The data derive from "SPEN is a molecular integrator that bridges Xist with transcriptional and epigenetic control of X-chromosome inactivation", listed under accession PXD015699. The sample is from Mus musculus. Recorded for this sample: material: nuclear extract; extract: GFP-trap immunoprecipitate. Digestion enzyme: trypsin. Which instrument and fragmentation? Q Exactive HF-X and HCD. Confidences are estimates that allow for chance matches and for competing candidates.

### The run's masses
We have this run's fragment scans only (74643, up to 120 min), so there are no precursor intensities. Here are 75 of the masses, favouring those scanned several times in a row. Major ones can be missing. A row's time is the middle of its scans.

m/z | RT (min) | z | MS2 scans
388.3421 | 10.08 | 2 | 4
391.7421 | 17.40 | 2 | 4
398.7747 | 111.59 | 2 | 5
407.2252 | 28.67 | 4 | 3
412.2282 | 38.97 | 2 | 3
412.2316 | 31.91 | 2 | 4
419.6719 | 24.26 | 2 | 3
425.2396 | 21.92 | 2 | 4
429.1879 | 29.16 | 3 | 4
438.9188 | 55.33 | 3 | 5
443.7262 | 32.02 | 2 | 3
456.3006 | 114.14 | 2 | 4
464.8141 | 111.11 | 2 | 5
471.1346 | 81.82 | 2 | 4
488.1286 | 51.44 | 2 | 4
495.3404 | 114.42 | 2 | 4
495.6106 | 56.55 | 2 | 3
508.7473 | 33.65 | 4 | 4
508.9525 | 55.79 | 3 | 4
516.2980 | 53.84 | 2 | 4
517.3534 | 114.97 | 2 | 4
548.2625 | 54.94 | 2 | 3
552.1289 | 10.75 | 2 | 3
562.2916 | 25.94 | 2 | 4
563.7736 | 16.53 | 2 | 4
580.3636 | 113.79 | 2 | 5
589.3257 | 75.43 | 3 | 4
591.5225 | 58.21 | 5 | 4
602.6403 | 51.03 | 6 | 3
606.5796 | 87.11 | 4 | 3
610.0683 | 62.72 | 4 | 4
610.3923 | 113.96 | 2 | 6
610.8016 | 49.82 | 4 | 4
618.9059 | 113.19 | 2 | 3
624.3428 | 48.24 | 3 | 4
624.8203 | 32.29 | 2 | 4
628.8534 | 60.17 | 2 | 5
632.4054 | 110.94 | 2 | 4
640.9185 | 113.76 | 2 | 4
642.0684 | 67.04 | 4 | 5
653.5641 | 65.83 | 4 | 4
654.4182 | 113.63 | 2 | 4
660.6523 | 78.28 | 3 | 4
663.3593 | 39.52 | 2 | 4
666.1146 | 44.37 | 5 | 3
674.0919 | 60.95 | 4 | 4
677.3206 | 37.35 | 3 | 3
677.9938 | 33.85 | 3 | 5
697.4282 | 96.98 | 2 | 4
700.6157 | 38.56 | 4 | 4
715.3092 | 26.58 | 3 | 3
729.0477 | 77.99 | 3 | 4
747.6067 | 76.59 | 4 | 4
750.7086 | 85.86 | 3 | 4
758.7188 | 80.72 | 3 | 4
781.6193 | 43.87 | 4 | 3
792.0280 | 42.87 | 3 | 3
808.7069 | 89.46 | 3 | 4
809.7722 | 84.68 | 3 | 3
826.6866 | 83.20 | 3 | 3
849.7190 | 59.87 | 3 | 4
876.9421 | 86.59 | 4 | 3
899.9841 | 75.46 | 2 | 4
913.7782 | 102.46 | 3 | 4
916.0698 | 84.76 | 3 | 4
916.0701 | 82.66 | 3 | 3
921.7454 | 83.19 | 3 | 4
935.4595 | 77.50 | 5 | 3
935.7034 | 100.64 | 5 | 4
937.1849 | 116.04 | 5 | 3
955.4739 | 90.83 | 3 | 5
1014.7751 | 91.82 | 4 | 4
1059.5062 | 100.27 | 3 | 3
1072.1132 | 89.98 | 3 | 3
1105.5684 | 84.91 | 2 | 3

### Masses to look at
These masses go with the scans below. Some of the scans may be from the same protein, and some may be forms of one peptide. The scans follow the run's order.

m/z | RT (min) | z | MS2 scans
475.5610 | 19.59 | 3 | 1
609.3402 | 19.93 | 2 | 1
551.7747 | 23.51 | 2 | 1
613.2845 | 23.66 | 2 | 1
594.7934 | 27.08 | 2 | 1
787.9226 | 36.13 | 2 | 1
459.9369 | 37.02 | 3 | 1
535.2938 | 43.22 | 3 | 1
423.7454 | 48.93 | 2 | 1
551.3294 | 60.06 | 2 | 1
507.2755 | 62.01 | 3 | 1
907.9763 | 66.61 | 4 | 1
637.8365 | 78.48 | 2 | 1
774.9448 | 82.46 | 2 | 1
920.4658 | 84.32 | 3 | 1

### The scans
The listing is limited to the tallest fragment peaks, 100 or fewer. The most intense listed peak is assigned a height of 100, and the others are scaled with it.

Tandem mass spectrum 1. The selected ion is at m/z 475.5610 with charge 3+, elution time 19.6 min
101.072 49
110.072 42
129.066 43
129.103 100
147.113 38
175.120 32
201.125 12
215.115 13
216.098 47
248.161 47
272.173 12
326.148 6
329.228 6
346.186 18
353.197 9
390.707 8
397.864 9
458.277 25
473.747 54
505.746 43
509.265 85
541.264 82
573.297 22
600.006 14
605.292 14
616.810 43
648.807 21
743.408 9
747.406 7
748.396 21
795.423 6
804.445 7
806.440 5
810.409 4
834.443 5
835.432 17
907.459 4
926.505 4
First choice: GASQAGM[+15.9949]TGYGRPR 0.99
Protein: Transgelin (Tagln, P37804)
Peaks accounted for: [(509.27, "y10-CH4SO++"), (541.26, "y10++"), (473.75, "y9-CH4SO++"), (101.07, "a2"), (216.10, "b3"), (129.07, "b2"), (505.75, "y9++"), (616.81, "y12-CH4SO++"), (175.12, "y1"), (573.30, "y11-CH4SO++"), (648.81, "y12++"), (605.29, "y11++"), (272.17, "y2"), (353.20, "y6++"), (326.15, "b4-H2O"), (806.44, "y7")]

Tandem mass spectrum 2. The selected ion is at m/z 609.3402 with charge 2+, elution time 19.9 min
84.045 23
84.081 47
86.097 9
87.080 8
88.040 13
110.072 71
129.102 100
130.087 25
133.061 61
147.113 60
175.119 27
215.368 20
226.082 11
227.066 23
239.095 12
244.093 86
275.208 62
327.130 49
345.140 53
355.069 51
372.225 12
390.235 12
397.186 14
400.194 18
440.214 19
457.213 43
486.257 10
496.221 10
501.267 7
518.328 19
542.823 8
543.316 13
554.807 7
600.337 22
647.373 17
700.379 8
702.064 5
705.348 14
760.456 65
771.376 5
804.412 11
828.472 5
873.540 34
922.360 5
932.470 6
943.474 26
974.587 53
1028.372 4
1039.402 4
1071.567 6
First choice: DQTILEKDKK 0.99
Protein: Protein FAM76B (Fam76b, Q80XP8)
Peaks accounted for: [(129.10, "y1-H2O"), (244.09, "b2"), (760.46, "y6"), (275.21, "y2"), (147.11, "y1"), (974.59, "y8"), (345.14, "b3"), (327.13, "b3-H2O"), (84.08, "immonium K-NH3"), (873.54, "y7"), (943.47, "b8"), (130.09, "y1-NH3"), (84.05, "immonium E-H2O"), (227.07, "b2-NH3"), (600.34, "parent-H2O++"), (518.33, "y4"), (440.21, "b4-H2O"), (647.37, "y5"), (88.04, "a1"), (543.32, "y9-NH3++"), (390.24, "y3"), (372.23, "y3-H2O"), (226.08, "b2-H2O"), (486.26, "internal LEKD"), (86.10, "immonium L/I"), (542.82, "y9-H2O++"), (501.27, "internal EKDK"), (1071.57, "b9")]

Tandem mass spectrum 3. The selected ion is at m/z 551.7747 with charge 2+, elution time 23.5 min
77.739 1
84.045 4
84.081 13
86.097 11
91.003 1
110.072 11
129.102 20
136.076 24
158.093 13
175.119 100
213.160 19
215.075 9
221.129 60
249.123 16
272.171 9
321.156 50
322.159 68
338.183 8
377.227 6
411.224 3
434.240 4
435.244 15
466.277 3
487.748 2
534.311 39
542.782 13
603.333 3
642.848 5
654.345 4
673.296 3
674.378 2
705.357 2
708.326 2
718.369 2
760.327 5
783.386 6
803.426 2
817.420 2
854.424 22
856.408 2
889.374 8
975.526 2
First choice: TFAEDKTYK 0.70
Protein: Mitochondrial antiviral-signaling protein (Mavs, Q8VCF0), if the peptide is right
Peaks accounted for: [(221.13, "a2"), (136.08, "immonium Y"), (854.42, "y7"), (129.10, "y1-H2O"), (249.12, "b2"), (84.08, "immonium K-NH3"), (783.39, "y6"), (84.05, "immonium E-H2O"), (654.35, "y5"), (411.22, "y3")]

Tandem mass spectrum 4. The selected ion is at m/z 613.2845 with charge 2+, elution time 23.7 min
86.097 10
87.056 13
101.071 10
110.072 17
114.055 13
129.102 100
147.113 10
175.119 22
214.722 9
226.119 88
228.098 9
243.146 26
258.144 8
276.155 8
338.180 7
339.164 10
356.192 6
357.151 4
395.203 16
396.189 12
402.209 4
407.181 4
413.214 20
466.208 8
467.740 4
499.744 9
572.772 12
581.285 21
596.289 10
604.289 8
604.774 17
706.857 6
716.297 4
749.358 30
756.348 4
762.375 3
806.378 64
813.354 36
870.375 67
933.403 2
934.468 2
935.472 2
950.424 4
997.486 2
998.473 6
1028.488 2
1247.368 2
First choice: [+42.0106]-ANKGPSYGM[+15.9949]SR 0.99
Protein: Transgelin (Tagln, P37804)
Peaks accounted for: [(870.38, "y8"), (806.38, "y8-CH4SO"), (813.35, "y7"), (749.36, "y7-CH4SO"), (175.12, "y1"), (581.29, "parent-CH4SO++"), (413.21, "b4"), (604.77, "parent-NH3++"), (395.20, "b4-H2O"), (114.06, "b1"), (87.06, "immonium N"), (396.19, "b4-NH3"), (339.16, "b3-NH3"), (499.74, "y9++"), (228.10, "b2"), (466.21, "y4"), (338.18, "b3-H2O"), (356.19, "b3"), (998.47, "y9"), (467.74, "y9-CH4SO++"), (407.18, "y7++"), (402.21, "y4-CH4SO"), (716.30, "y6"), (935.47, "y9-CH4SO M+1"), (934.47, "y9-CH4SO")]

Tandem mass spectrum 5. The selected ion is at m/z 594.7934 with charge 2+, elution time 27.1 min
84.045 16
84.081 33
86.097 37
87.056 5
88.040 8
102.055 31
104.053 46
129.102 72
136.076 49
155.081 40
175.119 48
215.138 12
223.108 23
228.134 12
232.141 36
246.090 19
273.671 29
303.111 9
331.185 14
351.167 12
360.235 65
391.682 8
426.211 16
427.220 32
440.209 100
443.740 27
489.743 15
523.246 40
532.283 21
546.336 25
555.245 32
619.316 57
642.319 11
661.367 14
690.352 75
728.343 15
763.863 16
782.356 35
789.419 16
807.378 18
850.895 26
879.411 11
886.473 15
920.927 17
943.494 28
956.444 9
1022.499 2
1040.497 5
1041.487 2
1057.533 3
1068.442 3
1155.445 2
First choice: MNGPVASGNSVR 0.99
Protein: Nuclear receptor coactivator 6 (Ncoa6, Q9JL19)
Peaks accounted for: [(690.35, "y7"), (619.32, "y6"), (175.12, "y1"), (104.05, "immonium M"), (943.49, "y10"), (443.74, "y9++"), (532.28, "y5"), (246.09, "b2"), (789.42, "y8"), (886.47, "y9"), (303.11, "b3"), (87.06, "immonium N"), (1057.53, "y11")]

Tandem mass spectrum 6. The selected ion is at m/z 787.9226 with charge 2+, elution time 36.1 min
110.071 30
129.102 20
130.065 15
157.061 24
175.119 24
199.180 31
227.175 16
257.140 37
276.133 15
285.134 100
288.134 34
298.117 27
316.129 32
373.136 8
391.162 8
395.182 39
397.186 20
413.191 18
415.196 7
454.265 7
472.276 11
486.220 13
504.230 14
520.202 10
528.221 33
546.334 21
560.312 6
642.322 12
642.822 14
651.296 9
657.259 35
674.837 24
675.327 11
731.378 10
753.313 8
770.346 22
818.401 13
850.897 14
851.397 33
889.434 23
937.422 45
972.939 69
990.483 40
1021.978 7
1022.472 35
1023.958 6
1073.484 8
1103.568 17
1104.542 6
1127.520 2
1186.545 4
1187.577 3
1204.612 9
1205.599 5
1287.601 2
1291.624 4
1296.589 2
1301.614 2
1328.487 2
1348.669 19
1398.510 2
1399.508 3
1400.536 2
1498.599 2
First choice: LLGSTLTAEEKQER 0.99
Protein: Actin-related protein 5 (Actr5, Q80US4)
Peaks accounted for: [(990.48, "y8"), (199.18, "a2"), (175.12, "y1"), (674.84, "y12++"), (889.43, "y7"), (1348.67, "y12"), (1103.57, "y9"), (227.18, "b2"), (818.40, "y6"), (472.28, "b5"), (731.38, "y13++"), (1204.61, "y10"), (415.20, "y3-NH3"), (454.27, "b5-H2O"), (560.31, "y4"), (1187.58, "y10-NH3")]

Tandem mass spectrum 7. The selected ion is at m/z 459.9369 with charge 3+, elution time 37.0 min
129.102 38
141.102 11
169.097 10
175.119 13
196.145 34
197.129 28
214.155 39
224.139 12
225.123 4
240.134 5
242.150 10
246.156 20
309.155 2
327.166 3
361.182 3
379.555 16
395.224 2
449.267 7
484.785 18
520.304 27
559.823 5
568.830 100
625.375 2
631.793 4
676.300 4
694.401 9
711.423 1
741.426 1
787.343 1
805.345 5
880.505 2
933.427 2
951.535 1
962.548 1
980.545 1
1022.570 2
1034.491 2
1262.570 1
First choice: QLPAASVPRPVSR 0.99
Protein: Aurora kinase A (Aurka, P97477)
Peaks accounted for: [(568.83, "y11++"), (214.16, "a2"), (197.13, "internal VP"), (520.30, "y10++"), (484.79, "y9++"), (379.56, "y11+++"), (175.12, "y1"), (224.14, "b2-H2O"), (141.10, "internal PA-CO"), (169.10, "internal PA"), (242.15, "b2"), (694.40, "y6-NH3"), (449.27, "y8++"), (240.13, "internal PAA"), (559.82, "y11-H2O++"), (225.12, "b2-NH3"), (327.17, "internal PAAS"), (880.51, "y8-NH3"), (625.38, "y12++"), (1022.57, "y10-NH3"), (951.54, "y9-NH3"), (711.42, "y6")]

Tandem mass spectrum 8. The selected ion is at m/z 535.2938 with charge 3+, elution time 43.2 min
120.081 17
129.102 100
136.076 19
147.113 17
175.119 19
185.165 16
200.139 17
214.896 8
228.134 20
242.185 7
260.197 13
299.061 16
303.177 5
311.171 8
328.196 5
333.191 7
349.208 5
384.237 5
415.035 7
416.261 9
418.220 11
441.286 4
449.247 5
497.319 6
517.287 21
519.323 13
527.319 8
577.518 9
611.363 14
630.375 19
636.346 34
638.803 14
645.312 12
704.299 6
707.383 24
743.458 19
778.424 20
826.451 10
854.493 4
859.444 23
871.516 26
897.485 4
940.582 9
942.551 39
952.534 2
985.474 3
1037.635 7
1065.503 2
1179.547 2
First choice: RINLGGSQAAGYLQR 0.99
Protein: Actin-related protein 5 (Actr5, Q80US4)
Peaks accounted for: [(636.35, "y5"), (707.38, "y6"), (228.13, "internal LGG"), (778.42, "y7"), (175.12, "y1"), (136.08, "immonium Y"), (611.36, "b6"), (826.45, "b8"), (416.26, "y3"), (497.32, "b4"), (449.25, "b9++"), (303.18, "y2"), (384.24, "b3"), (897.49, "b9")]
Probably co-isolated: KAQLIVGWR (2+, m/z 535.83): b2 200.14, b3 328.20, y3 418.22, y4 517.29, y5 630.38, y6 743.46, y7 871.52, y8 942.55

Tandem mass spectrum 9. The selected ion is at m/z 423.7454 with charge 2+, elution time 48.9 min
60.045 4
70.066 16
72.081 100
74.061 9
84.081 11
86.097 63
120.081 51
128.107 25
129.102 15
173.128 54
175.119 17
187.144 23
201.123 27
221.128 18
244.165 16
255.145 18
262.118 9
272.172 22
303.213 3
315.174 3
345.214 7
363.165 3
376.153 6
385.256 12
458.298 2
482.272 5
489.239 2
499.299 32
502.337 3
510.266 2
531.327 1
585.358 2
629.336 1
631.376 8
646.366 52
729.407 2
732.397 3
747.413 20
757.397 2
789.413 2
First choice: VTFNIPR 0.99
Protein: Nuclear receptor coactivator 6 (Ncoa6, Q9JL19)
Peaks accounted for: [(72.08, "immonium V"), (86.10, "immonium L/I"), (173.13, "a2"), (646.37, "y5"), (120.08, "immonium F"), (499.30, "y4"), (201.12, "b2"), (272.17, "y2"), (747.41, "y6"), (255.15, "y2-NH3"), (175.12, "y1"), (70.07, "immonium P"), (385.26, "y3"), (262.12, "internal FN"), (74.06, "immonium T"), (482.27, "y4-NH3"), (363.17, "internal TFN"), (315.17, "y5-NH3++"), (729.41, "y6-H2O"), (629.34, "y5-NH3")]

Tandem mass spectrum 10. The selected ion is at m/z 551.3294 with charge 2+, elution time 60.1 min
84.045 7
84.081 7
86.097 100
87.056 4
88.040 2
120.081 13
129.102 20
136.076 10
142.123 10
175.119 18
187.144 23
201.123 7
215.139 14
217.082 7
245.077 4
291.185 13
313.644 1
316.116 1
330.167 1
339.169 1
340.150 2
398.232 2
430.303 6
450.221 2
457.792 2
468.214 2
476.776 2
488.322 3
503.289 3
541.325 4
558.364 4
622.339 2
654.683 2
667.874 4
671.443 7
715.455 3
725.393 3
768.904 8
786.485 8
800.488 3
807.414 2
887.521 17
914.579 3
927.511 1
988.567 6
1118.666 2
First choice: LTSELQGLLK 0.99
Protein: Zinc finger protein with KRAB and SCAN domains 3 (Zkscan3, Q91VW9)
Peaks accounted for: [(86.10, "immonium L/I"), (187.14, "a2"), (129.10, "y1-H2O"), (887.52, "y8"), (215.14, "b2"), (217.08, "internal SE"), (84.05, "immonium E-H2O"), (671.44, "y6"), (84.08, "immonium K-NH3"), (430.30, "y4"), (988.57, "y9"), (558.36, "y5"), (800.49, "y7"), (330.17, "internal SEL")]
Probably co-isolated: ISDSEGFKANLSLLR (3+, m/z 550.63): y1 175.12, b2 201.12, y4 488.32, y7 786.49, y8 914.58, y10 1118.67

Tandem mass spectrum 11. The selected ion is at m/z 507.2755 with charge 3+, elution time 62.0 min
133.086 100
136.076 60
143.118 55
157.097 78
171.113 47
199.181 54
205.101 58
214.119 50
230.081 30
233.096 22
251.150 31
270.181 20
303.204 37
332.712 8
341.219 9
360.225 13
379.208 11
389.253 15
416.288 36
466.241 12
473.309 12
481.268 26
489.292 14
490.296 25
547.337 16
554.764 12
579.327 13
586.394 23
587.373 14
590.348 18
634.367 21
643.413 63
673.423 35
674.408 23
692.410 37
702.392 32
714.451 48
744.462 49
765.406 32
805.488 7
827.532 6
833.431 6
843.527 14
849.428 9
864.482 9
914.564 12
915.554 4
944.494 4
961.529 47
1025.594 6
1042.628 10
First choice: TMVNLPVMSPFRK 0.99
Protein: Inositol-trisphosphate 3-kinase A (Itpka, Q8R071)
Peaks accounted for: [(205.10, "a2"), (961.53, "y8"), (765.41, "y6"), (481.27, "y8++"), (233.10, "b2"), (634.37, "y5"), (547.34, "y4"), (864.48, "y7"), (944.49, "y8-NH3")]
Probably co-isolated: LLIHQSLAGGIIGVK (3+, m/z 506.98): y3 303.20, y4 416.29, y6 586.39, y7 643.41, b6 692.41, y8 714.45, b7 805.49, y9 827.53, y10 914.56, y11 1042.63

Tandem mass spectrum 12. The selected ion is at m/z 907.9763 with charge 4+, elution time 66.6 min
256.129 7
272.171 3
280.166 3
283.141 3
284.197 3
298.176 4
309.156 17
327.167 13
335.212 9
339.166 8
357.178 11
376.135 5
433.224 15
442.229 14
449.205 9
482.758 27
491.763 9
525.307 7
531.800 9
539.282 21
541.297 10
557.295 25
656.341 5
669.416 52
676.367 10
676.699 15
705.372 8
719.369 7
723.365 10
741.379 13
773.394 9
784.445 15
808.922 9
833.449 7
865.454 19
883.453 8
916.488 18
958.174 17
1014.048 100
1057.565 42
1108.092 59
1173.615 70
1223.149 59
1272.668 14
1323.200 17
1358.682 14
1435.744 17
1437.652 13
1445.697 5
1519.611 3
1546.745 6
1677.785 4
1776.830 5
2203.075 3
First choice: TTPSATSLPQTVVMTSPVTLASQTTKTDDPQLRR 0.90
Protein: Cyclic AMP-dependent transcription factor ATF-1 (Atf1, P81269)
Peaks accounted for: [(1014.05, "y18++"), (1173.62, "y21++"), (1108.09, "y20++"), (1223.15, "y22++"), (669.42, "y5"), (1057.57, "y19++"), (557.30, "internal PSATSL"), (865.45, "y15++"), (1435.74, "y26++"), (1323.20, "y24++"), (309.16, "internal PQT-H2O"), (676.70, "y18+++ M+1"), (784.45, "y6"), (1272.67, "y23++"), (741.38, "b8-H2O"), (327.17, "internal PQT"), (357.18, "internal TPSA"), (676.37, "y18+++"), (773.39, "y13++"), (808.92, "y14++"), (491.76, "y8-H2O++"), (335.21, "y5++"), (705.37, "y19+++"), (256.13, "internal PSA"), (525.31, "internal PQTVV"), (656.34, "internal PQTVVM"), (298.18, "internal SLP"), (280.17, "internal SLP-H2O")]

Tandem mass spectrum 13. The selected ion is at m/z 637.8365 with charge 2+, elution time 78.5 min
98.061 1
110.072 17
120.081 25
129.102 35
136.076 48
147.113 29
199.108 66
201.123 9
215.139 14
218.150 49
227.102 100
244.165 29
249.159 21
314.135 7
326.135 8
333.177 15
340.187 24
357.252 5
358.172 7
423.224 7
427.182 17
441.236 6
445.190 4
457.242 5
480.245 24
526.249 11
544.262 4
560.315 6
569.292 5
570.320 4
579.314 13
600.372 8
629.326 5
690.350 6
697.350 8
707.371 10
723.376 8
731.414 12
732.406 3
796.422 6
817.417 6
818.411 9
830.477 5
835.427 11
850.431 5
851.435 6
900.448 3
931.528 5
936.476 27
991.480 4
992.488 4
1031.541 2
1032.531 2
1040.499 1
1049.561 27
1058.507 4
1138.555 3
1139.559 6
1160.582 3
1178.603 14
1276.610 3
First choice: [+42.0106]-ATETVMGSVLPK 0.99
Protein: Zinc finger and SCAN domain containing 22 (Zscan22, Q8BGS5)
Peaks accounted for: [(129.10, "y1-H2O"), (147.11, "y1"), (244.17, "y2"), (427.18, "b4-H2O"), (731.41, "y7"), (526.25, "b5-H2O"), (600.37, "y6"), (326.14, "b3-H2O"), (629.33, "parent-NH3++"), (357.25, "y3"), (830.48, "y8"), (931.53, "y9"), (445.19, "b4"), (544.26, "b5")]

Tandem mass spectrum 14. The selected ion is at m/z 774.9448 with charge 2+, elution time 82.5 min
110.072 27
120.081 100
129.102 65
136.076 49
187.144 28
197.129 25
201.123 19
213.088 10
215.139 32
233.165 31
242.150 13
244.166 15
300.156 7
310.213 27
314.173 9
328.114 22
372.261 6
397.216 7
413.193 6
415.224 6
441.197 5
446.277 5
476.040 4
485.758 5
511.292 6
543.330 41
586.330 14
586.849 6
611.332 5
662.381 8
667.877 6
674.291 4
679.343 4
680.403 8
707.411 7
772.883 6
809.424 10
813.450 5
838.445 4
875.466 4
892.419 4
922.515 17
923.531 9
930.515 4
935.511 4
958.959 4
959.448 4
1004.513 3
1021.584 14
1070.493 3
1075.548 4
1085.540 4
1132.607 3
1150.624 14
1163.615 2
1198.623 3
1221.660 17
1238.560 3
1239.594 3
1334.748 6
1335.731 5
First choice: LTLAEVLEHPWIK 0.99
Protein: Aurora kinase A (Aurka, P97477)
Peaks accounted for: [(129.10, "y1-H2O"), (543.33, "y4"), (215.14, "b2"), (187.14, "a2"), (310.21, "b3-H2O"), (110.07, "immonium H"), (197.13, "b2-H2O"), (922.52, "y7"), (1221.66, "y10"), (1021.58, "y8"), (1150.62, "y9"), (809.42, "y6"), (314.17, "internal LAE"), (300.16, "internal AEV"), (1334.75, "y11"), (667.88, "y11++"), (511.29, "y8++"), (446.28, "y3"), (611.33, "y10++"), (1132.61, "y9-H2O")]

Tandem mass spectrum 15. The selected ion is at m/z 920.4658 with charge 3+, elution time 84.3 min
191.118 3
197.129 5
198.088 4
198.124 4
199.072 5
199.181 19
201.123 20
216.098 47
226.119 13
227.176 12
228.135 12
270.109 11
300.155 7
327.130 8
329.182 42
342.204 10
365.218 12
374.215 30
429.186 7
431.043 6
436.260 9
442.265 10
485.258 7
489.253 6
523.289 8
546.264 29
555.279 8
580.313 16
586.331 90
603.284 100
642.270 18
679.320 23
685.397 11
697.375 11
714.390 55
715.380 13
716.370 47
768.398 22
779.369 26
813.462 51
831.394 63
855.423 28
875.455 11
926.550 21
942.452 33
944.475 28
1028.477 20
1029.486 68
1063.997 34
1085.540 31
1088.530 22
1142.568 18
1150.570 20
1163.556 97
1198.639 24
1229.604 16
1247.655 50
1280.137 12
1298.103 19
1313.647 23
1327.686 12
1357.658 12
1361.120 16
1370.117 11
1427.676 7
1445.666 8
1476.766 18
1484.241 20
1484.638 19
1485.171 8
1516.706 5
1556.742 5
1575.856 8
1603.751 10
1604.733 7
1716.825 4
First choice: TNLLSGVTVSALSADTSLSSSSTGSAFAK 0.99
Protein: Mitochondrial antiviral-signaling protein (Mavs, Q8VCF0)
Peaks accounted for: [(1029.49, "y11"), (216.10, "b2"), (329.18, "b3"), (942.45, "y10"), (855.42, "y9"), (1313.65, "y14-NH3"), (768.40, "y8"), (201.12, "y2-NH3"), (1150.57, "y25-H2O++"), (1142.57, "y12"), (580.31, "y6"), (1229.60, "y13"), (365.22, "y3"), (685.40, "b7"), (442.27, "b4"), (1603.75, "y17"), (436.26, "y4"), (1445.67, "y15"), (523.29, "y5"), (1427.68, "y15-H2O"), (1516.71, "y16"), (199.07, "b2-NH3"), (1716.83, "y18"), (198.09, "b2-H2O")]

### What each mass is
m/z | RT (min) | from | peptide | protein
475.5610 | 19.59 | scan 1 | GASQAGM[+15.9949]TGYGRPR | Tagln
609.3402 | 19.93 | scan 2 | DQTILEKDKK | Fam76b
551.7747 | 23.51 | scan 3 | TFAEDKTYK (uncertain) | Mavs, if the peptide is right
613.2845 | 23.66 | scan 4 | [+42.0106]-ANKGPSYGM[+15.9949]SR | Tagln
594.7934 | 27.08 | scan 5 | MNGPVASGNSVR | Ncoa6
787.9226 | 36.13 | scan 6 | LLGSTLTAEEKQER | Actr5
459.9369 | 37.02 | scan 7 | QLPAASVPRPVSR | Aurka
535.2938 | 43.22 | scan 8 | RINLGGSQAAGYLQR | Actr5
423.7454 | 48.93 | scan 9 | VTFNIPR | Ncoa6
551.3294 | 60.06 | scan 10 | LTSELQGLLK | Zkscan3
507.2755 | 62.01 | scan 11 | TMVNLPVMSPFRK | Itpka
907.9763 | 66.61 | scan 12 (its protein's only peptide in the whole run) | TTPSATSLPQTVVMTSPVTLASQTTKTDDPQLRR | Atf1 (rests on one peptide)
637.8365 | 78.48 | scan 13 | [+42.0106]-ATETVMGSVLPK | Zscan22
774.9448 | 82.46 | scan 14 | LTLAEVLEHPWIK | Aurka
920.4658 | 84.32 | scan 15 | TNLLSGVTVSALSADTSLSSSSTGSAFAK | Mavs

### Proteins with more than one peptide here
- Scans 1 and 4: 2 peptides of Transgelin (Tagln, P37804). These scans cover residues 2-12 and 184-197 of its 201 residues.
- Scans 5 and 9: 2 peptides of Nuclear receptor coactivator 6 (Ncoa6, Q9JL19). These scans cover residues 96-102 and 149-160 of its 2067 residues.
- Scans 6 and 8: 2 peptides of Actin-related protein 5 (Actr5, Q80US4). These scans cover residues 210-224 and 284-297 of its 605 residues.
- Scans 7 and 14: 2 peptides of Aurora kinase A (Aurka, P97477). These scans cover residues 72-84 and 363-375 of its 395 residues.